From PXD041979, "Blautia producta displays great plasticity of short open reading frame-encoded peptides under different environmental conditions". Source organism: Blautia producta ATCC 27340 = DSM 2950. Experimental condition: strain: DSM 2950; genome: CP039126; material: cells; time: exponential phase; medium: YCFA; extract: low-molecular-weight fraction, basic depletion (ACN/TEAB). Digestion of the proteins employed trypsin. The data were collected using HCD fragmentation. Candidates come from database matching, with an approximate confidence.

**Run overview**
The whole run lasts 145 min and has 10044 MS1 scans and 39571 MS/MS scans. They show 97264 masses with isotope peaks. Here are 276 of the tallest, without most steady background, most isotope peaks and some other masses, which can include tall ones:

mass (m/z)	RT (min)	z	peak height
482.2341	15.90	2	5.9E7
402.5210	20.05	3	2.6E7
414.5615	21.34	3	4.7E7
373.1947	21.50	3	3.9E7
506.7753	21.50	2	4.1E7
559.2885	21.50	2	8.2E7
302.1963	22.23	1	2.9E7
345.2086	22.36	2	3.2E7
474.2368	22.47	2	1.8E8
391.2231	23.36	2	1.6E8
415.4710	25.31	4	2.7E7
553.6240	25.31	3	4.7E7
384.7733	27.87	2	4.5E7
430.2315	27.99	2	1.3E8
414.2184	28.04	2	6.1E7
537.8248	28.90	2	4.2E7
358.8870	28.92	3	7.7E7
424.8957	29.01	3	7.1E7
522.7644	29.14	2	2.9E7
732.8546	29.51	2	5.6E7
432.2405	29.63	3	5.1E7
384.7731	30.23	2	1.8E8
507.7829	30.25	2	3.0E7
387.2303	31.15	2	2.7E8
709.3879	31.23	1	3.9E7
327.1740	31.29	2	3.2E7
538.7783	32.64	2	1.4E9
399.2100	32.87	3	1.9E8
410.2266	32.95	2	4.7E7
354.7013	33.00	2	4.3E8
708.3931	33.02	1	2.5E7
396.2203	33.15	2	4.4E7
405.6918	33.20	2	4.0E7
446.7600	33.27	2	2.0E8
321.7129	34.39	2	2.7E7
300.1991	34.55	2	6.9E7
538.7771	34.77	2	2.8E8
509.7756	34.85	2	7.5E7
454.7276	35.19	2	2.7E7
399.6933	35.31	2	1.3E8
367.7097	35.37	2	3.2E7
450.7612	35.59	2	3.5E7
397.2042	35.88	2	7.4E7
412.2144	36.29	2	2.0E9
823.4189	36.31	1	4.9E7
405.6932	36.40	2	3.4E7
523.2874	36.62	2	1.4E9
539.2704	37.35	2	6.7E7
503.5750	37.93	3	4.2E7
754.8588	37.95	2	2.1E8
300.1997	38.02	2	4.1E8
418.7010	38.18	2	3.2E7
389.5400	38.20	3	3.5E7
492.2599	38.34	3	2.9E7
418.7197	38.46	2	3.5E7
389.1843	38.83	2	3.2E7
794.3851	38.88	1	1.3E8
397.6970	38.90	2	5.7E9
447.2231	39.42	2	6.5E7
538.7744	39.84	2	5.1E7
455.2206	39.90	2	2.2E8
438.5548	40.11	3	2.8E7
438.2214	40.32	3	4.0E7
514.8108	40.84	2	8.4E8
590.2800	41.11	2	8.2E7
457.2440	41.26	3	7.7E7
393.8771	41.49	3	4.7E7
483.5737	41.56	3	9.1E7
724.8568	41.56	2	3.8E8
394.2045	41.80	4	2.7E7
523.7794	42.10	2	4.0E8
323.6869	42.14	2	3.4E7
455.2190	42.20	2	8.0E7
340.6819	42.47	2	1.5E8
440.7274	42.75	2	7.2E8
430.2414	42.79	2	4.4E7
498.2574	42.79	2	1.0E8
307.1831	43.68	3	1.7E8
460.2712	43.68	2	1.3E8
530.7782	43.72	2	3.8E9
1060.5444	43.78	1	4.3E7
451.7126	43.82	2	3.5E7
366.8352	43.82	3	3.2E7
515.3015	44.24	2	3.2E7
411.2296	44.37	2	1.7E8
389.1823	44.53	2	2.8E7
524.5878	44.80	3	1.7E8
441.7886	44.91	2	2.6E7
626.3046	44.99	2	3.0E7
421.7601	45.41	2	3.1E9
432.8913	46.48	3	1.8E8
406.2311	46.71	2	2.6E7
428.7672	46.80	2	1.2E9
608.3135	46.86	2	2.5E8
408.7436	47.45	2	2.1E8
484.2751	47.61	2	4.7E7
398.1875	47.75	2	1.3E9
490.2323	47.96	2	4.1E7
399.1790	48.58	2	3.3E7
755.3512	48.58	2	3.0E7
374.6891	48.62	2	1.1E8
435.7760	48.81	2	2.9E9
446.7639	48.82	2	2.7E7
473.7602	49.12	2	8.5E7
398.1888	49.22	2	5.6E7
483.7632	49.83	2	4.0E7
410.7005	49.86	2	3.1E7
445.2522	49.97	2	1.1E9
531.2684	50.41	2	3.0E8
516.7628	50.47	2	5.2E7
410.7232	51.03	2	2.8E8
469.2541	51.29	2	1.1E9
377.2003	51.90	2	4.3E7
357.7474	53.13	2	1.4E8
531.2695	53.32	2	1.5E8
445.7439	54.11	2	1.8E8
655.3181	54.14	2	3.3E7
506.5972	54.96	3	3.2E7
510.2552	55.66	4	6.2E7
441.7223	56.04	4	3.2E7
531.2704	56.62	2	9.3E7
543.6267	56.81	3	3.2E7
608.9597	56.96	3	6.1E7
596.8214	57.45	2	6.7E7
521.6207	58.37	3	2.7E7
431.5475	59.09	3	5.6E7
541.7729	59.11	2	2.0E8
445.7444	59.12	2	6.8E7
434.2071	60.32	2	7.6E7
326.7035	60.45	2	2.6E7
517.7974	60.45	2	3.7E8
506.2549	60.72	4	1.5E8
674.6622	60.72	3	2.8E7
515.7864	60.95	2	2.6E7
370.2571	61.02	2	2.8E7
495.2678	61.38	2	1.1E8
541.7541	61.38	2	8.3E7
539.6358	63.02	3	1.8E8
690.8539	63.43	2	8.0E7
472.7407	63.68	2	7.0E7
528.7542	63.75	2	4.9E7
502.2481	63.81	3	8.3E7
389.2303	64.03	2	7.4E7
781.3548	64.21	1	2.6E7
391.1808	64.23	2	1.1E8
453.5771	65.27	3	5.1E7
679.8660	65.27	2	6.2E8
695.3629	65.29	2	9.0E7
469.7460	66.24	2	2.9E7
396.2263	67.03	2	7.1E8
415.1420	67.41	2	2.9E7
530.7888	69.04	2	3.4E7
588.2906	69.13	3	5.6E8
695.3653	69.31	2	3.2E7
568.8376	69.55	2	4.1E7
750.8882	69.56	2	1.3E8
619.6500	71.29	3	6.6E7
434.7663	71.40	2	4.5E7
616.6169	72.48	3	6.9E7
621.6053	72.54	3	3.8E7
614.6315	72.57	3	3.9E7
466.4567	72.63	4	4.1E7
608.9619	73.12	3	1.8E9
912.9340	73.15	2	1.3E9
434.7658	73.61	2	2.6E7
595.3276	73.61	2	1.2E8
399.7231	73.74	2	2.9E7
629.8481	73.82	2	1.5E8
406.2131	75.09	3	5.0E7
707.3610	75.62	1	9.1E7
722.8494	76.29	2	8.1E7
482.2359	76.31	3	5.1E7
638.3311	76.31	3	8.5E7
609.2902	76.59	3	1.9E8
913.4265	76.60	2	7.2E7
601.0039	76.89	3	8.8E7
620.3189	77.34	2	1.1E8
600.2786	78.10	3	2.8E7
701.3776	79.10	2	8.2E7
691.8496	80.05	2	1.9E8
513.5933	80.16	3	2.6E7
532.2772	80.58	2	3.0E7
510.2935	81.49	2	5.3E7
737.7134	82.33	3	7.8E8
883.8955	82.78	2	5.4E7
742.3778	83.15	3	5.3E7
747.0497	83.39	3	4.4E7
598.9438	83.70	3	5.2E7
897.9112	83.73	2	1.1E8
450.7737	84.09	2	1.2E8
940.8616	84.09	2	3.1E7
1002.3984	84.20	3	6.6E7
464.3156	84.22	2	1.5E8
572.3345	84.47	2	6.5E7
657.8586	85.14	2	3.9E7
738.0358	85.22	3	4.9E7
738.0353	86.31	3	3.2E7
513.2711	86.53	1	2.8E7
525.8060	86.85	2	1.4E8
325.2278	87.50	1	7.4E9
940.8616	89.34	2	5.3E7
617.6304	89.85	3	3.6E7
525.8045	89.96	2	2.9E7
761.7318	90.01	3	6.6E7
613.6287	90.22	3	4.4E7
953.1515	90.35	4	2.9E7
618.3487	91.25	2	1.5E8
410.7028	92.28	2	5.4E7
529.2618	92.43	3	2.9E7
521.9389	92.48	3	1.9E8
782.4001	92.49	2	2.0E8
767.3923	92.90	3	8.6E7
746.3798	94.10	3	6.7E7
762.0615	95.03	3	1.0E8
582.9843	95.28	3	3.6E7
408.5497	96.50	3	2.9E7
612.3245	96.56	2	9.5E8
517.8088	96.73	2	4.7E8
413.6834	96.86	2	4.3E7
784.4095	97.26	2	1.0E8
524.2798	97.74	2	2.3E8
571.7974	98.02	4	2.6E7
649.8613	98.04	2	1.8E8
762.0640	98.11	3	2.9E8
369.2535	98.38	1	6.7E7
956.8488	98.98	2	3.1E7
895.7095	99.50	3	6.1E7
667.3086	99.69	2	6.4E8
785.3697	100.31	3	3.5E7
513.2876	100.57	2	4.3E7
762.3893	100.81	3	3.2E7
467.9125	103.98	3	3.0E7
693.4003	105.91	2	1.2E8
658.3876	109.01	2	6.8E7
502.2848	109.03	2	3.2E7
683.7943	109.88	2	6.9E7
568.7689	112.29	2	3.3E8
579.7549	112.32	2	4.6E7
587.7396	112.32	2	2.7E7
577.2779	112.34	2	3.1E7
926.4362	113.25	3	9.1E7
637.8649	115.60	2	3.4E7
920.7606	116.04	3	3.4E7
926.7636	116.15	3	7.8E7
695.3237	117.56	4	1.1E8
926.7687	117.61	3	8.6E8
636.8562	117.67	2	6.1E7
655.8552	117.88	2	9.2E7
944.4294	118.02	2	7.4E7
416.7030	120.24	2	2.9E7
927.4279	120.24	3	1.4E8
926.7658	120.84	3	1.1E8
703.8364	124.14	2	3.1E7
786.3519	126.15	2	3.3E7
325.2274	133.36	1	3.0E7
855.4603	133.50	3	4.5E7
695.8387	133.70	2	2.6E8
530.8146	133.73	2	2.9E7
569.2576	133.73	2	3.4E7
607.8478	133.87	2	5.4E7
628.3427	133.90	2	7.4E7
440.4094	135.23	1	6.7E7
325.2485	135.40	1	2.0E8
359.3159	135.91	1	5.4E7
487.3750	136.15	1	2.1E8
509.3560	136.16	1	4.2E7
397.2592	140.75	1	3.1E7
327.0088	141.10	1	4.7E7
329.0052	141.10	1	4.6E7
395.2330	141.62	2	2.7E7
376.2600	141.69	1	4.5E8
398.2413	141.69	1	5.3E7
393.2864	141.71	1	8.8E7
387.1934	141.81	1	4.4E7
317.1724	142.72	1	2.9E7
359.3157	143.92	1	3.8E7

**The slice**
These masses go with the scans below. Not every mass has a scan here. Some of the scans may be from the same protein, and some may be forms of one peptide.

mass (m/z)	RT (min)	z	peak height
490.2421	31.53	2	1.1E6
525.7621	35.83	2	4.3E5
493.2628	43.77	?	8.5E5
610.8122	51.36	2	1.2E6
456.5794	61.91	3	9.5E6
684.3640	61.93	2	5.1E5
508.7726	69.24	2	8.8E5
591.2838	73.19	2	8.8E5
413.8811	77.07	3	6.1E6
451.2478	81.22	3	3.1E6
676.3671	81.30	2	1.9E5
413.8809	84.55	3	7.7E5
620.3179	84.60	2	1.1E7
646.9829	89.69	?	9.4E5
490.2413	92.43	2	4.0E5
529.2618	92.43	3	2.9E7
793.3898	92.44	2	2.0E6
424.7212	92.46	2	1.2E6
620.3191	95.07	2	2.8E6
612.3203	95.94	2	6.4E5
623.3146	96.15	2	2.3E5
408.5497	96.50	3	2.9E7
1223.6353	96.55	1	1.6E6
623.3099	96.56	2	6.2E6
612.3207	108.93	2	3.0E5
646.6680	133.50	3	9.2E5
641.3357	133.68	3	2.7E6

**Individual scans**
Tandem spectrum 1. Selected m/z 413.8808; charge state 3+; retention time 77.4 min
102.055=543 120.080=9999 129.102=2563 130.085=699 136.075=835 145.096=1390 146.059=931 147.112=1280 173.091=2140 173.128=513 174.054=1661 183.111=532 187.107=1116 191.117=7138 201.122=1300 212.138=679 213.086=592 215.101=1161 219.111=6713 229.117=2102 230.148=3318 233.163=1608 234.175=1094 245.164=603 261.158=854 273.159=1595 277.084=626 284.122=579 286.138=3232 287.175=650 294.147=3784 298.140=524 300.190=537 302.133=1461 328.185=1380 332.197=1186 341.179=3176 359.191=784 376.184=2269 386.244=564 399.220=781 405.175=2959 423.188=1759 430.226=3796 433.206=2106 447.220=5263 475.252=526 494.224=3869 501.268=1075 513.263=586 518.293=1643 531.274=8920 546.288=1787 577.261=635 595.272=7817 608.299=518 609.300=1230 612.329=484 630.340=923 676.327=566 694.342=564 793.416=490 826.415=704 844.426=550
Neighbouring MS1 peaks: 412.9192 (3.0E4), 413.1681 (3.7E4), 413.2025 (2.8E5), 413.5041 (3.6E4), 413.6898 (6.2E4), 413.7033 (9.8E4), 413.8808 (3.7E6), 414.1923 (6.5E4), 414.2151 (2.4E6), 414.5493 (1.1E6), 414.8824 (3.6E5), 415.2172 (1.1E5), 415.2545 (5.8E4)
Proposed sequence: AFIDVVTAEM[Oxidation]K
Confidence: 0.99
Competing matches: none in contention
Source protein: HU family DNA-binding protein (GXM18_22690, A0ABX6JHC0)
Ion assignments: F immonium 120.080, y5-CH4SO 531.274, y5 595.272, a2 191.117, b2 219.111, b4 447.220, y4 494.224, y4-CH4SO 430.226, y2 294.147, y2-CH4SO 230.148, y9 3+ 341.179, y3-H2O 405.175, y1-H2O 129.102, FID internal 376.184, TA internal 173.091, ID internal 229.117, b5 546.288, y3 423.188, a5 518.293, FI-CO internal 233.163, TAE internal 302.133, TA-CO internal 145.096, IDV internal 328.185, VT internal 201.122, y1 147.112, b3 332.197, DV internal 215.101, DV-CO internal 187.107, y6-CH4SO 630.340, FI internal 261.158, y3-CH4SO 359.191, y1-NH3 130.085, y5-H2O 577.261, EM[Oxidation] internal 277.084, TAE-H2O internal 284.122, y6-H2O 676.327, y6 694.342, E immonium 102.055, VVT internal 300.190, VT-H2O internal 183.111, FIDV internal 475.252, y5 2+ 298.140, VT-CO internal 173.128

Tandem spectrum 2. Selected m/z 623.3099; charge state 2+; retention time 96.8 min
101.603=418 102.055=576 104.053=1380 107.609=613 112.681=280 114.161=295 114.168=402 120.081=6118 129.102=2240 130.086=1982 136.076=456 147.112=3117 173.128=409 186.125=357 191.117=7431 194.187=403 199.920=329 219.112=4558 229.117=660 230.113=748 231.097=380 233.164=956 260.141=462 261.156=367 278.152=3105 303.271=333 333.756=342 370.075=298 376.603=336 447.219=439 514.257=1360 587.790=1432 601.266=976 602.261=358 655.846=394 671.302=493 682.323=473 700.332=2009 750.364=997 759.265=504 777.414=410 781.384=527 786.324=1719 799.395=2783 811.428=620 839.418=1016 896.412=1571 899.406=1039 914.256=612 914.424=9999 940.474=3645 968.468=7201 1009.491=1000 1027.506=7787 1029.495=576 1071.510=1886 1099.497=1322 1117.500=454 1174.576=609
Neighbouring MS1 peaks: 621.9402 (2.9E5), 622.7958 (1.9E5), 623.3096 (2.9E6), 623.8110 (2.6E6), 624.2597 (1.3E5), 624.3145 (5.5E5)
Against scan 1, this peptide measures about 5.98 Da heavier. The peaks in common include scan 1's b2, b4 and y1. Shifted by that mass: scan 1's y5 to 601.266, y6 to 700.332.
Proposed sequence: AFIDVVTAEMK with a sodium ion in place of a proton (+21.982 Da); the site is not settled
Confidence: 0.90
Competing matches: none in contention
Source protein: HU family DNA-binding protein (GXM18_22690, A0ABX6JHC0)
Ion assignments: y8 914.424, y9 1027.506, a2 191.117, b9 968.468, F immonium 120.081, b2 219.112, a9 940.474, y1 147.112, y2 278.152, y7 799.395, y1-H2O 129.102, y6 700.332, y1-NH3 130.086, y8-H2O 896.412, y10 2+ 587.790, M immonium 104.053, y9 2+ 514.257, y9-H2O 1009.491, y5 601.266, ID internal 229.117, y10 1174.576, y7-H2O 781.384, y6-H2O 682.323, y2-H2O 260.141, b4 447.219

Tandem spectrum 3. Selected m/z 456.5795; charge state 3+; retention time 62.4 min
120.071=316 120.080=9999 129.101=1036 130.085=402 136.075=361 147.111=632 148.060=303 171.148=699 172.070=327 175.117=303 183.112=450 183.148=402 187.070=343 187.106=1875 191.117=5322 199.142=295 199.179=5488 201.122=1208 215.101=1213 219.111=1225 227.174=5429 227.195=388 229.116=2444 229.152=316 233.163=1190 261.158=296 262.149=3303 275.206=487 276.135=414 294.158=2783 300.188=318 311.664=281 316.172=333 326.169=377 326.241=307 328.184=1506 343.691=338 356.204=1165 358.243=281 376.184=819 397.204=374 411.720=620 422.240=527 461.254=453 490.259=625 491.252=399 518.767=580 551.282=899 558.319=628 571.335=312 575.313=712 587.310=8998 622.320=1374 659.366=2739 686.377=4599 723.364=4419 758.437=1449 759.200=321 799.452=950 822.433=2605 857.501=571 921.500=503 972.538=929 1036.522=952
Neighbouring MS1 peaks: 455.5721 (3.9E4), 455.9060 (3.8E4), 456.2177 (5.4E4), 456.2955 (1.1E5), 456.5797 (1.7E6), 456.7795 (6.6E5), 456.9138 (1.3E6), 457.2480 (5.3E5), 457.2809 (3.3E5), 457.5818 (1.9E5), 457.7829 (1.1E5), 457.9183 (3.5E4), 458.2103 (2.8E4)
Against scan 1, the neutral mass is about 128.10 Da heavier. Recurring here: that scan's b2 and y1. Shifted by that mass: scan 1's y2 to 422.240 (y3 here), y3 to 551.282 (y4 here), y4 to 622.320 (y5 here), y5 to 723.364 (y6 here), y6 to 822.433 (y7 here).
Proposed sequence: AFIDVVTAEM[Oxidation]KK
Confidence: 0.99
Competing matches: none in contention
Source protein: HU family DNA-binding protein (GXM18_22690, A0ABX6JHC0)
Ion assignments: F immonium 120.080, a2 191.117, y6 723.364, y6-CH4SO 659.366, y7 822.433, IDV internal 328.184, y7-CH4SO 758.437, y5 622.320, b2 219.111, y1-H2O 129.101, y9 1036.522, y4 551.282, FID internal 376.184, y10 2+ 575.313, y1 147.111, y5-CH4SO 558.319, y7 2+ 411.720, y9 2+ 518.767, y8-CH4SO 857.501, y3 422.240, y8 921.500, y2 275.206, y8 2+ 461.254, y1-NH3 130.085, VVT internal 300.188, y5 2+ 311.664, y3-CH4SO 358.243

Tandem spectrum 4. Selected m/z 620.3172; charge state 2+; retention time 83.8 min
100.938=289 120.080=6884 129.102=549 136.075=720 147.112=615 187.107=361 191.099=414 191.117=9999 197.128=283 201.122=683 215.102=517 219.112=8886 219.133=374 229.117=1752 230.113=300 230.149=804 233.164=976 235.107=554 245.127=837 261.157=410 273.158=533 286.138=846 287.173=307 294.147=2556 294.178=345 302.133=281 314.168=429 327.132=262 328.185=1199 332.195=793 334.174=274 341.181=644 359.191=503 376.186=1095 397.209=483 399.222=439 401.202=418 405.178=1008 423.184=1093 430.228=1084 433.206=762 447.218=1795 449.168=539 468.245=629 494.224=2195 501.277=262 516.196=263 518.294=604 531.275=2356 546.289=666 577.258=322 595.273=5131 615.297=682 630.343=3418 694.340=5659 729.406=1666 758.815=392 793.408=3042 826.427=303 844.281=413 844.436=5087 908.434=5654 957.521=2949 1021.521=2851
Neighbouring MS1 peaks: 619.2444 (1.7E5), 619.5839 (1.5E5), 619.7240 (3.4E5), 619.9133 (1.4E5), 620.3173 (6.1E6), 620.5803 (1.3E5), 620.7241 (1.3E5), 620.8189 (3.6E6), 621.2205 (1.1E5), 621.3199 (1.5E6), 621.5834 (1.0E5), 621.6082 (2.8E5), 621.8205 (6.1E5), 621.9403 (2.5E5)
Same neutral mass as scan 1, in a different charge state, but 6 min later. Recurring here: that scan's b4, b5, y1, y2, y3, y4, y5 and y6.
Proposed sequence: AFIDVVTAEM[Oxidation]K
Confidence: 0.99
Competing matches: none in contention
Source protein: HU family DNA-binding protein (GXM18_22690, A0ABX6JHC0)
Ion assignments: a2 191.117, b2 219.112, F immonium 120.080, y6 694.340, y8 908.434, y5 595.273, y8-CH4SO 844.436, y6-CH4SO 630.343, y7 793.408, y9-CH4SO 957.521, y9 1021.521, y2 294.147, y5-CH4SO 531.275, y4 494.224, b4 447.218, ID internal 229.117, y7-CH4SO 729.406, IDV internal 328.185, FID internal 376.186, y3 423.184, y4-CH4SO 430.228, y3-H2O 405.178, FI-CO internal 233.164, y2-CH4SO 230.149, b3 332.195, VT internal 201.122, b5 546.289, y1 147.112, a5 518.294, y1-H2O 129.102, TAEM[Oxidation] internal 449.168, DV internal 215.102, y3-CH4SO 359.191, y7 2+ 397.209, DVV internal 314.168, VTAE internal 401.202, FI internal 261.157, DV-CO internal 187.107, y5-H2O 577.258, TAE internal 302.133

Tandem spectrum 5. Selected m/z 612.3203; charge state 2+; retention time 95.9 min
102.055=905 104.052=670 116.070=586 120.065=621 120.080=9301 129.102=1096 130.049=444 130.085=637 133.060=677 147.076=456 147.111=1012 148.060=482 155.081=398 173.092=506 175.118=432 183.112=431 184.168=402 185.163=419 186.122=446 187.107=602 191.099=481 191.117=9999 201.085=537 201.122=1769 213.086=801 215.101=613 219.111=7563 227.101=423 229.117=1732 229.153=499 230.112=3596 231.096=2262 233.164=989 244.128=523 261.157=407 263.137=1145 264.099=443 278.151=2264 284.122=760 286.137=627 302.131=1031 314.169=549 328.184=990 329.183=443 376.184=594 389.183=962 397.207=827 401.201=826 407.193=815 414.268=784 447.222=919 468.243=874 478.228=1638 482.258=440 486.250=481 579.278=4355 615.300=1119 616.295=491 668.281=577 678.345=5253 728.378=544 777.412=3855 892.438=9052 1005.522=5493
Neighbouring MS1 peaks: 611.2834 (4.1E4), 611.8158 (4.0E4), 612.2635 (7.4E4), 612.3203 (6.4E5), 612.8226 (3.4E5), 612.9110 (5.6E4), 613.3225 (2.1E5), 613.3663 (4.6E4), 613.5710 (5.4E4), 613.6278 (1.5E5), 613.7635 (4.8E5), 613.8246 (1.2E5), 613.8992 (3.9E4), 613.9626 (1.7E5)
Relative to scan 4, the neutral mass is about 15.99 Da lighter. Recurring here: scan 4's b2, b4 and y1. Moved by the same mass: that scan's y2 to 278.151, y3 to 407.193, y4 to 478.228, y5 to 579.278, y6 to 678.345.
Proposed sequence: AFIDVVTAEMK
Confidence: 0.99
Competing matches: none in contention
Source protein: HU family DNA-binding protein (GXM18_22690, A0ABX6JHC0)
Ion assignments: a2 191.117, F immonium 120.080, y8 892.438, b2 219.111, y9 1005.522, y6 678.345, y5 579.278, y7 777.412, y2 278.151, VT internal 201.122, ID internal 229.117, y4 478.228, y1-H2O 129.102, TAE internal 302.131, y1 147.111, IDV internal 328.184, FI-CO internal 233.164, y3-H2O 389.183, b4 447.222, E immonium 102.055, VTAE internal 401.201, y3 407.193, TAE-H2O internal 284.122, M immonium 104.052, y1-NH3 130.085, DV internal 215.101, DV-CO internal 187.107, FID internal 376.184, DVV internal 314.169, AE internal 201.085, TA internal 173.092, VT-H2O internal 183.112, FI internal 261.157, TA-H2O internal 155.081

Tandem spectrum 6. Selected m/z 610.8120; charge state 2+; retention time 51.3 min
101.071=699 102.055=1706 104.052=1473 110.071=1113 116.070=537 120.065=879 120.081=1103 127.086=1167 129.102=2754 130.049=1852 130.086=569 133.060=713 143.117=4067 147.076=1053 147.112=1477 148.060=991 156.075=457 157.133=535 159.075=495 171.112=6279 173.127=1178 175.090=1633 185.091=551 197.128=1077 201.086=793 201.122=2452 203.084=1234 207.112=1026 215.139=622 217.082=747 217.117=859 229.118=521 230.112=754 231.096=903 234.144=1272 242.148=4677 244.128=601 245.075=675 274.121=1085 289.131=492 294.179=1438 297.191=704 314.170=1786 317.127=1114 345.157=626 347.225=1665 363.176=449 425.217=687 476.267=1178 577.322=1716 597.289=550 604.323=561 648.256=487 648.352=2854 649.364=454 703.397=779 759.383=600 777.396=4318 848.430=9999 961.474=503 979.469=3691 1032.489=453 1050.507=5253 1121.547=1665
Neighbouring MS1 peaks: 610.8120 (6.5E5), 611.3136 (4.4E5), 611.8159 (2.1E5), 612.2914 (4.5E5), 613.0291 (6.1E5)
Proposed sequence: VAAMAEATELSK
Confidence: 0.99
Competing matches: none in contention
Source protein: HU family DNA-binding protein (GXM18_22690, A0ABX6JHC0)
Ion assignments: y8 848.430, b2 171.112, y10 1050.507, b3 242.148, y7 777.396, a2 143.117, y9 979.469, y6 648.352, y1-H2O 129.102, LS internal 201.122, E immonium 102.055, y3 347.225, y11 1121.547, AM-CO internal 175.090, y1 147.112, M immonium 104.052, y2 234.144, AM internal 203.084, LS-CO internal 173.127, y4 476.267, AAM internal 274.121, TE internal 231.096, y2-NH3 217.117, AE internal 201.086, AAMA internal 345.157, y7-H2O 759.383, y1-NH3 130.086, y10-H2O 1032.489

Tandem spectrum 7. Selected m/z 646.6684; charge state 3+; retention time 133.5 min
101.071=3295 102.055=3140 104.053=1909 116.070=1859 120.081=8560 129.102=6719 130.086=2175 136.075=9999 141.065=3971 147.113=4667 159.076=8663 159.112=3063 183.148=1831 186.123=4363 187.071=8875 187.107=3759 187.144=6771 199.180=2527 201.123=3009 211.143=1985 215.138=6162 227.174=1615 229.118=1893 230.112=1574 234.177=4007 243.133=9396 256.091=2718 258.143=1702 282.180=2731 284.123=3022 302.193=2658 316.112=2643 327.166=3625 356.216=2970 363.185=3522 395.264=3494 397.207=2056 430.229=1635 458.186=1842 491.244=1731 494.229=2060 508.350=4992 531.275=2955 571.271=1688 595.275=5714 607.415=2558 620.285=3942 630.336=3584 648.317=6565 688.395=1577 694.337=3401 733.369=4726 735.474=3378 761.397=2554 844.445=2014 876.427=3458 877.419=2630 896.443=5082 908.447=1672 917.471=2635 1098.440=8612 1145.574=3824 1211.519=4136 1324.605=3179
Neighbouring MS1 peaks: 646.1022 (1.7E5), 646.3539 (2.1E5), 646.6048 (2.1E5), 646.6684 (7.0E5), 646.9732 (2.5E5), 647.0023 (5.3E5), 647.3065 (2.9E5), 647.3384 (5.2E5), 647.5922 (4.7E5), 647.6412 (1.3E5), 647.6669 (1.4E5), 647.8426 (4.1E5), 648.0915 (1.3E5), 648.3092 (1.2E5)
Compared with scan 1, this peptide measures about 698.36 Da heavier. Recurring here: that scan's y1, y4, y5 and y6. Shifted by that mass: that scan's b2 to 917.471 (b9 here), b4 to 1145.574 (b11 here).
Proposed sequence: DAEAALKAFIDVVTAEM[Oxidation]K
Confidence: 0.99
Competing matches: none in contention
Source protein: HU family DNA-binding protein (GXM18_22690, A0ABX6JHC0)
Ion assignments: b2 187.071, a2 159.076, F immonium 120.081, y1-H2O 129.102, y5 595.275, b17 2+ 896.443, y1 147.113, b11 1145.574, y6 694.337, E immonium 102.055, y5-CH4SO 531.275, b3 316.112, b9 917.471, y1-NH3 130.086, y4 494.229, y7 2+ 397.207, M immonium 104.053, b5 458.186, b6 571.271, y8 908.447, y4-CH4SO 430.229

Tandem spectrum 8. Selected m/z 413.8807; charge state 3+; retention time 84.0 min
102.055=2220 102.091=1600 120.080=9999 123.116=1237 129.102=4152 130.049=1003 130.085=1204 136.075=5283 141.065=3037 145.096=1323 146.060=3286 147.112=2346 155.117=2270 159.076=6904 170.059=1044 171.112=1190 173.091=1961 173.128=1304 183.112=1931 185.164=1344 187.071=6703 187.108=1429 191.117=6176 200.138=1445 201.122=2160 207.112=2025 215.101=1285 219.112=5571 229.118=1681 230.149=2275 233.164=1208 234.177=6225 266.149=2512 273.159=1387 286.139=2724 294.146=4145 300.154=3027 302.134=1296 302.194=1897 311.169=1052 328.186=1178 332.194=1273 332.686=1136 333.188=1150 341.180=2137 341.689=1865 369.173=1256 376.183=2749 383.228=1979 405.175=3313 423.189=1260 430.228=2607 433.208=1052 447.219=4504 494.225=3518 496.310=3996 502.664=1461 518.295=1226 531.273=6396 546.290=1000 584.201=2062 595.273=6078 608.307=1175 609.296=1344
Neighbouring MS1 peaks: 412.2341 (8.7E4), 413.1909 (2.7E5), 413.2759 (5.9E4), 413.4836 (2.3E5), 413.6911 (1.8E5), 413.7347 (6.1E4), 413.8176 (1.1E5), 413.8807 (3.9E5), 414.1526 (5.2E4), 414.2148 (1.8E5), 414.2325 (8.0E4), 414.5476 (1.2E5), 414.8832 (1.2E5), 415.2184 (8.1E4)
The same precursor as scan 1, but 7 min later. The peaks in common include scan 1's b4, b5, y1, y2, y3, y4, y5 and y9 3+.
Proposed sequence: AFIDVVTAEM[Oxidation]K
Confidence: 0.99
Competing matches: none in contention
Source protein: HU family DNA-binding protein (GXM18_22690, A0ABX6JHC0)
Ion assignments: F immonium 120.080, y5-CH4SO 531.273, a2 191.117, y5 595.273, b2 219.112, b4 447.219, y1-H2O 129.102, y2 294.146, y4 494.225, y3-H2O 405.175, FID internal 376.183, y4-CH4SO 430.228, y1 147.112, y2-CH4SO 230.149, E immonium 102.055, y9 3+ 341.180, TAE internal 302.134, b3 332.194, y3 423.189, a5 518.295, y1-NH3 130.085, IDV internal 328.186, b5 546.290

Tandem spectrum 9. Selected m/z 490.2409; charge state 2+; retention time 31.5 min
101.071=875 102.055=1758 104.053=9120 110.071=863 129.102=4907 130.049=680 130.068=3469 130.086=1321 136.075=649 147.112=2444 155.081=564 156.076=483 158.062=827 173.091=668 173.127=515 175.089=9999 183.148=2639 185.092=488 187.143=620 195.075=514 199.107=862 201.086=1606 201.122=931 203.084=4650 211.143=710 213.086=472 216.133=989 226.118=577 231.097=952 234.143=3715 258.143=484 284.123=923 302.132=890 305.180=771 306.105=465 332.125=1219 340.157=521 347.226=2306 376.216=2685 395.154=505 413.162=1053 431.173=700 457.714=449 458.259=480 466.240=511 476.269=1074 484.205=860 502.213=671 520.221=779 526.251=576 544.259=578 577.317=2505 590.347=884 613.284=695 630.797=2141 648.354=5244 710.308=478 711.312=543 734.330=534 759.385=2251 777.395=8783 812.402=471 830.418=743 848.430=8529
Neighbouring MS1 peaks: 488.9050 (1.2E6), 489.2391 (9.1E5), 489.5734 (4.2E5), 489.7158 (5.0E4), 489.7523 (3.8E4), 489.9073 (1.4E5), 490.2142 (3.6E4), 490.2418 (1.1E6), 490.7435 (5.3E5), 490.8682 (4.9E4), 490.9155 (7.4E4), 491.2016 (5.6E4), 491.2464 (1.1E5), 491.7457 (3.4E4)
Compared with scan 6, the neutral mass is about 241.14 Da lighter. Shared peaks include scan 6's y1, y2, y3, y4, y6, y7 and y8.
Proposed sequence: MAEATELSK
Confidence: 0.99
Competing matches: none in contention
Source protein: HU family DNA-binding protein (GXM18_22690, A0ABX6JHC0)
Ion assignments: a2 175.089, M immonium 104.053, y7 777.395, y8 848.430, y6 648.354, y1-H2O 129.102, b2 203.084, y2 234.143, y5 577.317, y1 147.112, y3 347.226, y7-H2O 759.385, E immonium 102.055, AE internal 201.086, y1-NH3 130.086, b3 332.125, y4 476.269, y2-H2O 216.133, TE internal 231.097, LS internal 201.122, EAT-H2O internal 284.123, EAT internal 302.132, y8-H2O 830.418, EATE internal 431.173, AT internal 173.091, AT-H2O internal 155.081, LS-CO internal 173.127, y4-H2O 458.259, TE-H2O internal 213.086

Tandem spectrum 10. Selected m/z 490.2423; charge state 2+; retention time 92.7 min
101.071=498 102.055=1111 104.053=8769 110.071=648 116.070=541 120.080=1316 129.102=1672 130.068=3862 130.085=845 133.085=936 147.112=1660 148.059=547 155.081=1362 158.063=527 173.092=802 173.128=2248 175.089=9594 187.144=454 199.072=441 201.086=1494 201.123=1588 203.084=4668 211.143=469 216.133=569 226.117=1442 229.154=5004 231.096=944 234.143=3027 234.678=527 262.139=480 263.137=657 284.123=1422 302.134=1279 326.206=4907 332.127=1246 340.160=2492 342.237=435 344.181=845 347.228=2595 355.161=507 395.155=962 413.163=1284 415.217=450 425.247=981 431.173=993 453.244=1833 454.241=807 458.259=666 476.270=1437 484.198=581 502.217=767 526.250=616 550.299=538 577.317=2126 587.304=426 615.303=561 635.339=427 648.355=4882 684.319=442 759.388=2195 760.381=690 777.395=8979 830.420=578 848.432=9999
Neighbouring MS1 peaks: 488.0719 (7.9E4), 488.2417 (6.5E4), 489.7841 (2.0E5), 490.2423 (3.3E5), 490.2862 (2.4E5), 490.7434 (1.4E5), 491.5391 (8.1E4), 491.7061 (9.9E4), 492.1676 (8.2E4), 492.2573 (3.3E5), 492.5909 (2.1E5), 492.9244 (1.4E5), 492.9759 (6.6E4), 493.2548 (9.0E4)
Same precursor as scan 9, but 61 min later. The peaks in common include that scan's y1, y2, y3, y4, y5, y6, y7 and y8.
Proposed sequence: MAEATELSK
Confidence: 0.99
Competing matches: none in contention
Source protein: HU family DNA-binding protein (GXM18_22690, A0ABX6JHC0)
Ion assignments: y8 848.432, a2 175.089, y7 777.395, M immonium 104.053, y6 648.355, b2 203.084, y2 234.143, y3 347.228, LS-CO internal 173.128, y7-H2O 759.388, y5 577.317, y1-H2O 129.102, y1 147.112, LS internal 201.123, AE internal 201.086, y4 476.270, EAT-H2O internal 284.123, AT-H2O internal 155.081, EAT internal 302.134, b3 332.127, E immonium 102.055, EATE internal 431.173, TE internal 231.096, y1-NH3 130.085, TEL internal 344.181, AT internal 173.092, y4-H2O 458.259, y8-H2O 830.420, y2-H2O 216.133, ATEL internal 415.217

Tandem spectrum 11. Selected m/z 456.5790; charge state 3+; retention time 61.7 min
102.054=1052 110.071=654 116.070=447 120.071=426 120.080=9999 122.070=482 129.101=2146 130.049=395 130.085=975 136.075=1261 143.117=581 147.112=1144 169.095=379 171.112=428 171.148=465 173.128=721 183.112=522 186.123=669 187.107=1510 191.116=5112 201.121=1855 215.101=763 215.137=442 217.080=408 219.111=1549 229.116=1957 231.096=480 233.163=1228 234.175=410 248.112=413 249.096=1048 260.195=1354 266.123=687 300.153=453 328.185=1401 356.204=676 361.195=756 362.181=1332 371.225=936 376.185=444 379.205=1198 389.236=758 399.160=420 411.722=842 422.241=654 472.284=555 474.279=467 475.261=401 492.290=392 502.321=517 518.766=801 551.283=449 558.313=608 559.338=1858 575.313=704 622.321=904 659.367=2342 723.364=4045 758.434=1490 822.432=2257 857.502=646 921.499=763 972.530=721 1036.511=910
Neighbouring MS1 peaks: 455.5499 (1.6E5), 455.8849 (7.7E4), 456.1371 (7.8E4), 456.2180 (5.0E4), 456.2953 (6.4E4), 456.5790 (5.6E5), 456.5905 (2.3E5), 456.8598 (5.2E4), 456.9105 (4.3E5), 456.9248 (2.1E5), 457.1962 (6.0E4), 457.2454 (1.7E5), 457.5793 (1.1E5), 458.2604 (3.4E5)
Same precursor as scan 3. The peaks in common include that scan's y5, y6, y7, y7 2+, y8, y9, y9 2+ and y10 2+.
Proposed sequence: AFIDVVTAEM[Oxidation]KK
Confidence: 0.99
Competing matches: none in contention
Source protein: HU family DNA-binding protein (GXM18_22690, A0ABX6JHC0)
Ion assignments: F immonium 120.080, a2 191.116, y6 723.364, y6-CH4SO 659.367, y7 822.432, y1-H2O 129.101, ID internal 229.116, VT internal 201.121, b2 219.111, DV-CO internal 187.107, y7-CH4SO 758.434, IDV internal 328.185, y6 2+ 362.181, y1 147.112, E immonium 102.054, y1-NH3 130.085, VVTA internal 371.225, y9 1036.511, y5 622.321, y7 2+ 411.722, y9 2+ 518.766, DV internal 215.101, y8 921.499, VT-CO internal 173.128, y9-CH4SO 972.530, y10 2+ 575.313, y3 422.241, y8-CH4SO 857.502, VT-H2O internal 183.112, y4 551.283, FID internal 376.185

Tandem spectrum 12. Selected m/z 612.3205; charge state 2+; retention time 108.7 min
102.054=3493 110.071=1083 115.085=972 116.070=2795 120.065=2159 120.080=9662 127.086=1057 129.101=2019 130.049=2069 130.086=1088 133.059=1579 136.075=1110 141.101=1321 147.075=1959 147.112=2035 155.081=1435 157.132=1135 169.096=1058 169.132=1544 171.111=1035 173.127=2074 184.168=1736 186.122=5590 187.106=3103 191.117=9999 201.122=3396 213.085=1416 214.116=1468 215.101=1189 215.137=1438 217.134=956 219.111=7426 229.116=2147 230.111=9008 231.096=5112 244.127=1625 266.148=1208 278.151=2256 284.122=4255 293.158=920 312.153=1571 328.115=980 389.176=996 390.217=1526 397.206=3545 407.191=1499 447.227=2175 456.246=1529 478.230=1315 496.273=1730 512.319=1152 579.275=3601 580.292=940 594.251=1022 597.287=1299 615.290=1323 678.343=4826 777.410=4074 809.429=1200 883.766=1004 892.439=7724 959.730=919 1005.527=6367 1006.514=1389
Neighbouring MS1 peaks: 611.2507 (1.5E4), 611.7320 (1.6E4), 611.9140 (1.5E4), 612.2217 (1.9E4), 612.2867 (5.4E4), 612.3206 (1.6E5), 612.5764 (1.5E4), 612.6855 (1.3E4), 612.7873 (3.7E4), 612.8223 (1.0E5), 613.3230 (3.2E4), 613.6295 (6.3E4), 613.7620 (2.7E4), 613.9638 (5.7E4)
The same precursor as scan 5, but 13 min later. The peaks in common include scan 5's y2, y3, y4, y5, y6, y7, y8 and y9.
Proposed sequence: AFIDVVTAEMK
Confidence: 0.99
Competing matches: none in contention
Source protein: HU family DNA-binding protein (GXM18_22690, A0ABX6JHC0)
Ion assignments: a2 191.117, F immonium 120.080, y8 892.439, b2 219.111, y9 1005.527, y6 678.343, y7 777.410, y5 579.275, E immonium 102.054, y2 278.151, b4 447.227, y1 147.112, y1-H2O 129.101, y3 407.191, y4 478.230, y1-NH3 130.086

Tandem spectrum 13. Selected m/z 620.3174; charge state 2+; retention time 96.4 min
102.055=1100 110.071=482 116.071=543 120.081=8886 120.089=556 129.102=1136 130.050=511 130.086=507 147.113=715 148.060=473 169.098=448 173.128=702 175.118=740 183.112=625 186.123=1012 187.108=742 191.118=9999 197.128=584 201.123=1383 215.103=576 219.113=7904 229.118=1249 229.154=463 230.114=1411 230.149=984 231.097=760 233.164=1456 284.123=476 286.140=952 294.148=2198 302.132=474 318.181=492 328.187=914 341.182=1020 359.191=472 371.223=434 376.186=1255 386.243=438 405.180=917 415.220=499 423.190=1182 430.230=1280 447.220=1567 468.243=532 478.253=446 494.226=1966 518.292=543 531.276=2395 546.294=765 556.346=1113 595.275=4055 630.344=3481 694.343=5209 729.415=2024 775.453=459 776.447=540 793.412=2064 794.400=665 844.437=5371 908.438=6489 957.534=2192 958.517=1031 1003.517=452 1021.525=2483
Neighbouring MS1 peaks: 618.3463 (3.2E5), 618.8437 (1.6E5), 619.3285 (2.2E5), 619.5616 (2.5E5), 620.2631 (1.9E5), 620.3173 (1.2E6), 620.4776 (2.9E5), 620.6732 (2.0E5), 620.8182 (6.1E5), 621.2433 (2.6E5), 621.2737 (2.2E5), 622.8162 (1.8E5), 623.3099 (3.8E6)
Same neutral mass as scan 8, at another charge, but 12 min later. The peaks in common include that scan's b2, b4, b5, y1, y2, y3, y4 and y5.
Proposed sequence: AFIDVVTAEM[Oxidation]K
Confidence: 0.99
Competing matches: none in contention
Source protein: HU family DNA-binding protein (GXM18_22690, A0ABX6JHC0)
Ion assignments: a2 191.118, F immonium 120.081, b2 219.113, y8 908.438, y8-CH4SO 844.437, y6 694.343, y5 595.275, y6-CH4SO 630.344, y9 1021.525, y5-CH4SO 531.276, y2 294.148, y7 793.412, y7-CH4SO 729.415, y4 494.226, b4 447.220, VT internal 201.123, y4-CH4SO 430.230, FID internal 376.186, ID internal 229.118, y3 423.190, y1-H2O 129.102, E immonium 102.055, y2-CH4SO 230.149, y3-H2O 405.180, IDV internal 328.187, b5 546.294, DV-CO internal 187.108, y1 147.113, VT-CO internal 173.128, VT-H2O internal 183.112, DV internal 215.103, y1-NH3 130.086, DVVT internal 415.220, TAE-H2O internal 284.123, TAE internal 302.132, y3-CH4SO 359.191, y9-H2O 1003.517

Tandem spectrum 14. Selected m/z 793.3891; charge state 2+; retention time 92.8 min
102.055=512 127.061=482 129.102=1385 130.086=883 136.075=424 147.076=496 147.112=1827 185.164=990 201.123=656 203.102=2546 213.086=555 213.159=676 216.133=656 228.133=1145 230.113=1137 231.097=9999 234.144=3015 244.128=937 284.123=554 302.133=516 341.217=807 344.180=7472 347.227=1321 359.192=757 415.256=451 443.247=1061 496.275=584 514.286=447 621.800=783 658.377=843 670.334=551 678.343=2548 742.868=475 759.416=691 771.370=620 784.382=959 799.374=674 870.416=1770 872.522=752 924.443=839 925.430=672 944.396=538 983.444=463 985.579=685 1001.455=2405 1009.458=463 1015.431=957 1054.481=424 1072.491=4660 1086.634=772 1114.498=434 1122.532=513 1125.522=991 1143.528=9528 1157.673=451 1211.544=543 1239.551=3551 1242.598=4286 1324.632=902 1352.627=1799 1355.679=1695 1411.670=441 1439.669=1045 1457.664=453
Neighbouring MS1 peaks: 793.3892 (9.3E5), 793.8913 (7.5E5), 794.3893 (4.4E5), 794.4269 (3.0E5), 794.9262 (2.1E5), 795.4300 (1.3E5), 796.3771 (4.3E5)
Compared with scan 6, this peptide measures about 365.15 Da heavier. Shared peaks include that scan's y1, y2 and y3.
Proposed sequence: TELVAAMAEATELSK and a sodium ion in place of a proton (+21.982 Da), position not fixed by the fragments
Confidence: 0.90
Competing matches: none in contention
Source protein: HU family DNA-binding protein (GXM18_22690, A0ABX6JHC0)
Ion assignments: b2 231.097, y11 1143.528, b3 344.180, y10 1072.491, y12 1242.598, b12 1239.551, y2 234.144, y13 2+ 678.343, a2 203.102, y9 1001.455, y1 147.112, b13 1352.627, y8 870.416, y13 1355.679, y1-H2O 129.102, y3 347.227, b4 443.247, b14 1439.669, y11-H2O 1125.522, LV-CO internal 185.164, parent-H2O 2+ 784.382, a13 1324.632, y1-NH3 130.086, y12 2+ 621.800, LV internal 213.159, y7 799.374, LS internal 201.123, y2-H2O 216.133, b5-H2O 496.275, b2-H2O 213.086, ATE-H2O internal 284.123, ATE internal 302.133, E immonium 102.055, y14 2+ 742.868, b10 1009.458, y9-H2O 983.444, a4 415.256, b5 514.286, a14 1411.670, y10-H2O 1054.481

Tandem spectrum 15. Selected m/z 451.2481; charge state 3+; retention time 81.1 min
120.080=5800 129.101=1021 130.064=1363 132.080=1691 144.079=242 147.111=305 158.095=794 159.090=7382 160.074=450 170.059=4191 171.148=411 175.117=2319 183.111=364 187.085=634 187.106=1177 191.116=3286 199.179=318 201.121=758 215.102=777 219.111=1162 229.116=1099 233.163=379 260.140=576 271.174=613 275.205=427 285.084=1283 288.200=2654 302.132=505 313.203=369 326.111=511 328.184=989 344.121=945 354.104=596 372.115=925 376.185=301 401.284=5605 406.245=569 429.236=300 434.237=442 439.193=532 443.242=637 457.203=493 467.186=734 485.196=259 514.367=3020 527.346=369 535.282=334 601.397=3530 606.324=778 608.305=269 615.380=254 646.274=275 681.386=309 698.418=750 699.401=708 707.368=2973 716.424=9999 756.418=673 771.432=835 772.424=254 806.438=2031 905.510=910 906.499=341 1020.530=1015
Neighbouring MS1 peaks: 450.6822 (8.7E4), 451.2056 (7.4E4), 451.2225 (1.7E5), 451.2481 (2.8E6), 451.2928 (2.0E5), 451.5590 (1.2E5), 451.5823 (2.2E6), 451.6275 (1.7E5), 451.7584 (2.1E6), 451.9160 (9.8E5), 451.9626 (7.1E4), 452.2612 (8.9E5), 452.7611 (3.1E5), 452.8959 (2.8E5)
Against scan 11, this peptide measures about 15.99 Da lighter. The peaks in common include scan 11's b2 and y1. Shifted by that mass: that scan's y3 to 406.245, y4 to 535.282, y5 to 606.324, y6 to 707.368, y7 to 806.438.
Proposed sequence: AFIDVVTAEMKK
Confidence: 0.99
Competing matches: none in contention
Source protein: HU family DNA-binding protein (GXM18_22690, A0ABX6JHC0)
Ion assignments: F immonium 120.080, a2 191.116, y6 707.368, y7 806.438, b2 219.111, y1-H2O 129.101, y9 1020.530, IDV internal 328.184, y8 905.510, y5 606.324, y3 406.245, TAE internal 302.132, y2 275.205, y4 535.282, y1 147.111, FID internal 376.185

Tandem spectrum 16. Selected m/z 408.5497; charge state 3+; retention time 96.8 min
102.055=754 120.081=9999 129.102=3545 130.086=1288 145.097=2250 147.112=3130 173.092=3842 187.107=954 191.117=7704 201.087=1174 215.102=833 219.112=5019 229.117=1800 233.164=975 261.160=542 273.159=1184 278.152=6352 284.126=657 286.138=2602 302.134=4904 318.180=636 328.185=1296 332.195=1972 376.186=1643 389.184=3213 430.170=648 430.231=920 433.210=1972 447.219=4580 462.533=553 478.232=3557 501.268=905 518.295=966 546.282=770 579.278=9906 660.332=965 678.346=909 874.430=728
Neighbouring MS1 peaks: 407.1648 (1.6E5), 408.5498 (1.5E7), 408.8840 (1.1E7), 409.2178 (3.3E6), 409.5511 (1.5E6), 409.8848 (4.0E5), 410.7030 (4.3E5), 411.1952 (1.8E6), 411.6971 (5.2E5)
The same neutral mass as scan 12, in a different charge state, but 12 min earlier. Shared peaks include that scan's b2, b4, y1, y2, y4, y5 and y6.
Proposed sequence: AFIDVVTAEMK
Confidence: 0.99
Competing matches: none in contention
Source protein: HU family DNA-binding protein (GXM18_22690, A0ABX6JHC0)
Ion assignments: F immonium 120.081, y5 579.278, a2 191.117, y2 278.152, b2 219.112, TAE internal 302.134, b4 447.219, TA internal 173.092, y4 478.232, y1-H2O 129.102, y3-H2O 389.184, y1 147.112, TA-CO internal 145.097, b3 332.195, ID internal 229.117, FID internal 376.186, IDV internal 328.185, y1-NH3 130.086, AE internal 201.087, FI-CO internal 233.164, y6-H2O 660.332, DV-CO internal 187.107, y6 678.346, DV internal 215.102, E immonium 102.055, y8-H2O 874.430, FI internal 261.160

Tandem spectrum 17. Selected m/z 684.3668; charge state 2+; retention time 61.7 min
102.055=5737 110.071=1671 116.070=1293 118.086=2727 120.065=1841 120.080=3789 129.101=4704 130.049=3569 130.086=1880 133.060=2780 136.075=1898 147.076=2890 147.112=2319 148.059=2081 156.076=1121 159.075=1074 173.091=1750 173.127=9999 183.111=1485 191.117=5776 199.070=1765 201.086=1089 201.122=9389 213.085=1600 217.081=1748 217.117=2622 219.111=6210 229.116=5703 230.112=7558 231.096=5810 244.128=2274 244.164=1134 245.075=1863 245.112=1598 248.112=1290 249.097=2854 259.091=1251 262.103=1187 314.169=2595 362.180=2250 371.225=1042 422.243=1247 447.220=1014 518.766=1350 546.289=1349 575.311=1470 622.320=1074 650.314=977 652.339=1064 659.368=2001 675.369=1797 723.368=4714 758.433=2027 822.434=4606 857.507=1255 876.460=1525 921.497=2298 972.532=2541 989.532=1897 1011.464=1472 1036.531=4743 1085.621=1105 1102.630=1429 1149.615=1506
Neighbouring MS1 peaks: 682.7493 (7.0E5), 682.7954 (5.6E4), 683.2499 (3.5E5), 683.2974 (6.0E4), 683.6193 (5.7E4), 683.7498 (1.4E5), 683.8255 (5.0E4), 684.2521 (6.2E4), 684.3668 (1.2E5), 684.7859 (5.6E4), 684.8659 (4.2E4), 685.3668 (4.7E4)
The same neutral mass as scan 3, at another charge. Shared peaks include that scan's y3, y5, y6, y7, y8, y9, y9 2+ and y10 2+.
Proposed sequence: AFIDVVTAEM[Oxidation]KK
Confidence: 0.99
Competing matches: none in contention
Source protein: HU family DNA-binding protein (GXM18_22690, A0ABX6JHC0)
Ion assignments: b2 219.111, a2 191.117, E immonium 102.055, y9 1036.531, y6 723.368, y1-H2O 129.101, y7 822.434, F immonium 120.080, DVV internal 314.169, y9-CH4SO 972.532, y1 147.112, y8 921.497, y7-CH4SO 758.433, y6-CH4SO 659.368, y1-NH3 130.086, y10 1149.615, y10 2+ 575.311, y9 2+ 518.766, b5 546.289, y8-CH4SO 857.507, y3 422.243, y10-CH4SO 1085.621, y5 622.320, VVTA internal 371.225, b4 447.220

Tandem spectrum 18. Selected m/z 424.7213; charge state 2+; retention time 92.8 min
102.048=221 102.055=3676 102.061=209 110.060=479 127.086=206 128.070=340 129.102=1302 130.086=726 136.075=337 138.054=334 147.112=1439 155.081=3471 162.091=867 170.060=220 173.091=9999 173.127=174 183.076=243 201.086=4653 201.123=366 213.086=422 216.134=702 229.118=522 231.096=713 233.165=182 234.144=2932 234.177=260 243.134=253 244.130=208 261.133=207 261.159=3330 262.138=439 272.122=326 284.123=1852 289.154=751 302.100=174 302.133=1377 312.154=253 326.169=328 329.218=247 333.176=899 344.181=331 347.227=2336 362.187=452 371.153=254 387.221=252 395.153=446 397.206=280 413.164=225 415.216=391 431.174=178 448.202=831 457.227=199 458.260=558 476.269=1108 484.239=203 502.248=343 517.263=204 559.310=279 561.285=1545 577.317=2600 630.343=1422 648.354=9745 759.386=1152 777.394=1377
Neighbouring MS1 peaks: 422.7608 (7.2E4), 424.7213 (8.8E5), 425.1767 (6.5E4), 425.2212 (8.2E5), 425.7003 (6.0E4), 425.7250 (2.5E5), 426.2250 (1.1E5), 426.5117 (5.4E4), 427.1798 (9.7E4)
Relative to scan 9, this peptide measures about 131.04 Da lighter. The peaks in common include that scan's y1, y2, y3, y4, y5, y6 and y7. Shifted by that mass: scan 9's b3 to 201.086 (b2 here).
Proposed sequence: AEATELSK
Confidence: 0.99
Competing matches: none in contention
Source protein: HU family DNA-binding protein (GXM18_22690, A0ABX6JHC0)
Ion assignments: a2 173.091, y6 648.354, b2 201.086, E immonium 102.055, y2 234.144, y5 577.317, y3 347.227, EAT-H2O internal 284.123, y1 147.112, y6-H2O 630.343, EAT internal 302.133, y7 777.394, y1-H2O 129.102, y7-H2O 759.386, y4 476.269, y1-NH3 130.086, TE internal 231.096, y2-H2O 216.134, y4-H2O 458.260, TE-H2O internal 213.086, ATEL internal 415.216, LS internal 201.123, TEL internal 344.181, TEL-H2O internal 326.169, b3 272.122, y5-H2O 559.310, EL internal 243.134, y3-H2O 329.218, b2-H2O 183.076, a3 244.130, EATE internal 431.174, LS-CO internal 173.127

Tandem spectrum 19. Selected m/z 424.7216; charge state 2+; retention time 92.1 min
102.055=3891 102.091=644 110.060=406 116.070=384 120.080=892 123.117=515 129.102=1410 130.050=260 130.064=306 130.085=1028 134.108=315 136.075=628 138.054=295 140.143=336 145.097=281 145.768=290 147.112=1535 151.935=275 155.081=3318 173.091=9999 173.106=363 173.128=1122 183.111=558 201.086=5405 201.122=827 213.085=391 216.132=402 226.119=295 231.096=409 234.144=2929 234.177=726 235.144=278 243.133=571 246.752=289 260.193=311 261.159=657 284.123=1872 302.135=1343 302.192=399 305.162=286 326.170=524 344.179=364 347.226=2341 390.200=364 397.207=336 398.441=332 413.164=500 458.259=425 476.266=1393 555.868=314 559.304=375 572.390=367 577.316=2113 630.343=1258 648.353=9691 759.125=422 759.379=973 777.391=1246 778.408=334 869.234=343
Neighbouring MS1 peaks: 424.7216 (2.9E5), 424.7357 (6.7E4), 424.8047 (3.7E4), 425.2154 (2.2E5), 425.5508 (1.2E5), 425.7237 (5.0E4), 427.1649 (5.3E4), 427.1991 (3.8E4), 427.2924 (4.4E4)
Same precursor as scan 18. Recurring here: scan 18's b2, y1, y2, y3, y4, y5, y6 and y7.
Proposed sequence: AEATELSK
Confidence: 0.99
Competing matches: none in contention
Source protein: HU family DNA-binding protein (GXM18_22690, A0ABX6JHC0)
Ion assignments: a2 173.091, y6 648.353, b2 201.086, E immonium 102.055, y2 234.144, y3 347.226, y5 577.316, EAT-H2O internal 284.123, y1 147.112, y1-H2O 129.102, y4 476.266, EAT internal 302.135, y6-H2O 630.343, y7 777.391, LS-CO internal 173.128, y1-NH3 130.085, y7-H2O 759.379, LS internal 201.122, EL internal 243.133, LS-H2O internal 183.111, TEL-H2O internal 326.170, y4-H2O 458.259, TE internal 231.096, y2-H2O 216.132, TE-H2O internal 213.085, y5-H2O 559.304, TEL internal 344.179, y2 iso1 235.144

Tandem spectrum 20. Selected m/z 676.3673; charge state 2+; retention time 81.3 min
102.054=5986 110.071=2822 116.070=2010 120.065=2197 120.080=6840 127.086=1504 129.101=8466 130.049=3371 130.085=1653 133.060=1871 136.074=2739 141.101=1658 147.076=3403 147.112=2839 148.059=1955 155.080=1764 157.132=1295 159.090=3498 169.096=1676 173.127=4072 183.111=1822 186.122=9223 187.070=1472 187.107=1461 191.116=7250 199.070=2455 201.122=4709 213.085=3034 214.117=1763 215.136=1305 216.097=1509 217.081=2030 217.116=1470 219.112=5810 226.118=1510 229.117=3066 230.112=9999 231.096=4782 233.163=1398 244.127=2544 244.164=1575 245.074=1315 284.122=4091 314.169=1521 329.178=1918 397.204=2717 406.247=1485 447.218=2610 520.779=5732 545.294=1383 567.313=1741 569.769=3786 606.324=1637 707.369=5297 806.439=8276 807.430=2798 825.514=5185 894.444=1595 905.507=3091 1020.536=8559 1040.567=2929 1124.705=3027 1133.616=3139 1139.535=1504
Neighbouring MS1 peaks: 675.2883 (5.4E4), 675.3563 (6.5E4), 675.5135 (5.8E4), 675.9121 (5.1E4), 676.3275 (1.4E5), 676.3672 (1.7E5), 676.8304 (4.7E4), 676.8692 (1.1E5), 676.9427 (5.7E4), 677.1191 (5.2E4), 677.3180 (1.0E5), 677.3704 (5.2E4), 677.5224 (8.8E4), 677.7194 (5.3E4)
The same neutral mass as scan 15, in a different charge state and at about the same time. Recurring here: that scan's b2, y1, y3, y5, y6, y7, y8 and y9.
Proposed sequence: AFIDVVTAEMKK
Confidence: 0.99
Competing matches: none in contention
Source protein: HU family DNA-binding protein (GXM18_22690, A0ABX6JHC0)
Ion assignments: y9 1020.536, y1-H2O 129.101, y7 806.439, a2 191.116, F immonium 120.080, E immonium 102.054, b2 219.112, y6 707.369, y10 1133.616, y8 905.507, y1 147.112, b4 447.218, y10 2+ 567.313, y1-NH3 130.085, y5 606.324, DVV internal 314.169, y3 406.247

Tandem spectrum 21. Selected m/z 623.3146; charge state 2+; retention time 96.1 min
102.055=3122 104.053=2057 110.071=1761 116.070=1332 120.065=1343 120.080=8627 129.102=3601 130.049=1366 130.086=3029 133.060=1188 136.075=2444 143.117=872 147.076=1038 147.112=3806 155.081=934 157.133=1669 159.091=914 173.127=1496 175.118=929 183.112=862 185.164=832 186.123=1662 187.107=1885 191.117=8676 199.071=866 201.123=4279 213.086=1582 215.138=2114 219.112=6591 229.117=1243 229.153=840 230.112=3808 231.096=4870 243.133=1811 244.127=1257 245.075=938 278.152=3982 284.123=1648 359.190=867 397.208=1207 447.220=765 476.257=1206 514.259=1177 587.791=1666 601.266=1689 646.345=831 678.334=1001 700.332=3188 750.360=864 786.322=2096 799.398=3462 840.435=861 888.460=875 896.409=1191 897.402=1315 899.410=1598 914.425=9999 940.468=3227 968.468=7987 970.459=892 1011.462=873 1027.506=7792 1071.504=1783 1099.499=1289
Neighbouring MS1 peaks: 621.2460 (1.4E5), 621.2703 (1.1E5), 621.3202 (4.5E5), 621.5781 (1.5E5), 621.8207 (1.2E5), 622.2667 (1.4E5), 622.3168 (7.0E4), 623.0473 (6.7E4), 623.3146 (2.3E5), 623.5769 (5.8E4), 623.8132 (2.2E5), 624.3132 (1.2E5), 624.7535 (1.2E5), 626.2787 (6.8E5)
Same precursor as scan 2. Shared peaks include scan 2's y2, y5, y6, y7, y8, y9, y9 2+ and y10 2+.
Proposed sequence: AFIDVVTAEMK plus a sodium ion in place of a proton (+21.982 Da), site not determined
Confidence: 0.90
Competing matches: none in contention
Source protein: HU family DNA-binding protein (GXM18_22690, A0ABX6JHC0)
Ion assignments: y8 914.425, a2 191.117, F immonium 120.080, b9 968.468, y9 1027.506, b2 219.112, VT internal 201.123, y2 278.152, y1 147.112, y1-H2O 129.102, y7 799.398, a9 940.468, y6 700.332, y1-NH3 130.086, M immonium 104.053, y5 601.266, y10 2+ 587.791, VT-CO internal 173.127, y8-NH3 897.402, b10 1099.499, ID internal 229.117, y8-H2O 896.409, y9 2+ 514.259, VT-H2O internal 183.112, b4 447.220

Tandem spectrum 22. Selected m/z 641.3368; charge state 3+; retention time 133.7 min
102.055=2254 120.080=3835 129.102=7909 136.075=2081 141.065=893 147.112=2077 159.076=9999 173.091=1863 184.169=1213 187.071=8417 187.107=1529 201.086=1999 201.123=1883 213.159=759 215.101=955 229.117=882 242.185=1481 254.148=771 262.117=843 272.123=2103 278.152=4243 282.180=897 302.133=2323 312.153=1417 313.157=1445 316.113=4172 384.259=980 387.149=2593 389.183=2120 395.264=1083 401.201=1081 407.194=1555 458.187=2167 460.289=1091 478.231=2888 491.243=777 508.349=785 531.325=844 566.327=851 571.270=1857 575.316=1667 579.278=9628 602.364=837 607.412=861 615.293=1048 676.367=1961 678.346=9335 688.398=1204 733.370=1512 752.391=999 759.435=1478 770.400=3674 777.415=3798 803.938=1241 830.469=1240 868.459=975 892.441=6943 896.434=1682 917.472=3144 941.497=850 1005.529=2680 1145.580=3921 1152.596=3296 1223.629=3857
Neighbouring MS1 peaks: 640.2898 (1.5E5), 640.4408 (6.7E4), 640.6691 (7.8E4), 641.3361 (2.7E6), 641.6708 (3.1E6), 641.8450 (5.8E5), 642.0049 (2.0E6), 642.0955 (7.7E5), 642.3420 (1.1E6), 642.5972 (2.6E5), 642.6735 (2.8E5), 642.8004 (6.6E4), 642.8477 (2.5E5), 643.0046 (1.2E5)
Against scan 7, this peptide measures about 15.99 Da lighter. Recurring here: that scan's b2, b3, b5, b6, b9, b11 and y1. Shifted by that mass: that scan's y4 to 478.231, y5 to 579.278, y6 to 678.346, y8 to 892.441.
Proposed sequence: DAEAALKAFIDVVTAEMK
Confidence: 0.99
Competing matches: none in contention
Source protein: HU family DNA-binding protein (GXM18_22690, A0ABX6JHC0)
Ion assignments: a2 159.076, y5 579.278, y6 678.346, b2 187.071, y1-H2O 129.102, y8 892.441, y2 278.152, b3 316.113, b11 1145.580, y11 1223.629, F immonium 120.080, y7 777.415, b8 770.400, y10 1152.596, b9 917.472, y4 478.231, y9 1005.529, b4 387.149, TAE internal 302.133, E immonium 102.055, b5 458.187, y3-H2O 389.183, AEA internal 272.123, y1 147.112, AE internal 201.086, y12 2+ 676.367, VT internal 201.123, TA internal 173.091, b6 571.270, y3 407.194, DV-CO internal 187.107, LK internal 242.185, y15 2+ 803.938, LKAF internal 460.289, VTAE internal 401.201, b8-H2O 752.391, AALK internal 384.259, y16 2+ 868.459, DV internal 215.101, ID internal 229.117

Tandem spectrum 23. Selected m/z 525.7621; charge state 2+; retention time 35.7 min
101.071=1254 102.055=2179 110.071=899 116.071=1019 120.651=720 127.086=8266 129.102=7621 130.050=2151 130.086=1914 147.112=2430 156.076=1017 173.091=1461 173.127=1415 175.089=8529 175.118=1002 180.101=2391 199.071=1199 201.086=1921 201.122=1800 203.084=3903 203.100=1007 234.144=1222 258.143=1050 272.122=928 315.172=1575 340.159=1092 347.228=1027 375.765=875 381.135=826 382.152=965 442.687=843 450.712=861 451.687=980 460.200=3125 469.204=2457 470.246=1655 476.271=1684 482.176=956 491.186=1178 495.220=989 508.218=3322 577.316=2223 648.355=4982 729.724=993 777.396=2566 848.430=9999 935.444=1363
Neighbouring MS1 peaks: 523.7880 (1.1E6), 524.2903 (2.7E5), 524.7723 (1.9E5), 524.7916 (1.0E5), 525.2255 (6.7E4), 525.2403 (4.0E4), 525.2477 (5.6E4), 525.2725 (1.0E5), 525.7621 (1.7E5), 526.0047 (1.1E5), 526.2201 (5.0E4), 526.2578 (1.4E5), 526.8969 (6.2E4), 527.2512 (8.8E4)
Against scan 10, this peptide measures about 71.04 Da heavier. The peaks in common include that scan's y1, y2, y3, y4, y5, y6, y7 and y8.
Proposed sequence: AMAEATELSK
Confidence: 0.99
Competing matches: none in contention
Source protein: HU family DNA-binding protein (GXM18_22690, A0ABX6JHC0)
Ion assignments: y8 848.430, a2 175.089, y1-H2O 129.102, y6 648.355, b2 203.084, y7 777.396, y1 147.112, y5 577.316, E immonium 102.055, y1-NH3 130.086, y4 476.271, y2 234.144, y3 347.228, AEA internal 272.122

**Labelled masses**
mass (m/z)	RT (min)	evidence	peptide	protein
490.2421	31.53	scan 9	MAEATELSK	HU family DNA-binding protein (A0ABX6JHC0)
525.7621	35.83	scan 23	AMAEATELSK	HU family DNA-binding protein (A0ABX6JHC0)
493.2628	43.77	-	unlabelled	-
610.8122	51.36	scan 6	VAAMAEATELSK	HU family DNA-binding protein (A0ABX6JHC0)
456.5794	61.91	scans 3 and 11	AFIDVVTAEM[Oxidation]KK	HU family DNA-binding protein (A0ABX6JHC0)
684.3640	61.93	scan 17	AFIDVVTAEM[Oxidation]KK	HU family DNA-binding protein (A0ABX6JHC0)
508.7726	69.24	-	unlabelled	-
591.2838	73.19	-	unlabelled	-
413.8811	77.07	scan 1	AFIDVVTAEM[Oxidation]K	HU family DNA-binding protein (A0ABX6JHC0)
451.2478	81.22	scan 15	AFIDVVTAEMKK	HU family DNA-binding protein (A0ABX6JHC0)
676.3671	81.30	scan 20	AFIDVVTAEMKK	HU family DNA-binding protein (A0ABX6JHC0)
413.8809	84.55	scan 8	AFIDVVTAEM[Oxidation]K	HU family DNA-binding protein (A0ABX6JHC0)
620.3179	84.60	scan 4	AFIDVVTAEM[Oxidation]K	HU family DNA-binding protein (A0ABX6JHC0)
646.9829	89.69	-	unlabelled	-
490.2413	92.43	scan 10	MAEATELSK	HU family DNA-binding protein (A0ABX6JHC0)
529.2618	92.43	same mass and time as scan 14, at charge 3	TELVAAMAEATELSK with a sodium ion in place of a proton (+21.982 Da) (unlocalised)	HU family DNA-binding protein (A0ABX6JHC0)
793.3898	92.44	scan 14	TELVAAMAEATELSK with a sodium ion in place of a proton (+21.982 Da) (unlocalised)	HU family DNA-binding protein (A0ABX6JHC0)
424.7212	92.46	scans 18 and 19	AEATELSK	HU family DNA-binding protein (A0ABX6JHC0)
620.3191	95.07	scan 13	AFIDVVTAEM[Oxidation]K	HU family DNA-binding protein (A0ABX6JHC0)
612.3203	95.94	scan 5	AFIDVVTAEMK	HU family DNA-binding protein (A0ABX6JHC0)
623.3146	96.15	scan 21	AFIDVVTAEMK with a sodium ion in place of a proton (+21.982 Da); the site is not settled	HU family DNA-binding protein (A0ABX6JHC0)
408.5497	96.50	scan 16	AFIDVVTAEMK	HU family DNA-binding protein (A0ABX6JHC0)
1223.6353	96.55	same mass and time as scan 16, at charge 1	AFIDVVTAEMK	HU family DNA-binding protein (A0ABX6JHC0)
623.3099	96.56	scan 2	AFIDVVTAEMK with a sodium ion in place of a proton (+21.982 Da) (unlocalised)	HU family DNA-binding protein (A0ABX6JHC0)
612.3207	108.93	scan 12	AFIDVVTAEMK	HU family DNA-binding protein (A0ABX6JHC0)
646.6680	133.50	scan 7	DAEAALKAFIDVVTAEM[Oxidation]K	HU family DNA-binding protein (A0ABX6JHC0)
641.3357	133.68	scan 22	DAEAALKAFIDVVTAEMK	HU family DNA-binding protein (A0ABX6JHC0)

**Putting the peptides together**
- Scans 1, 2, 3, 4, 5, 6, 7, 8, 9, 10, 11, 12, 13, 14, 15, 16, 17, 18, 19, 20, 21, 22 and 23: 8 peptides of HU family DNA-binding protein (GXM18_22690, A0ABX6JHC0). These scans cover residues 4-18 and 20-38 of its 91 residues.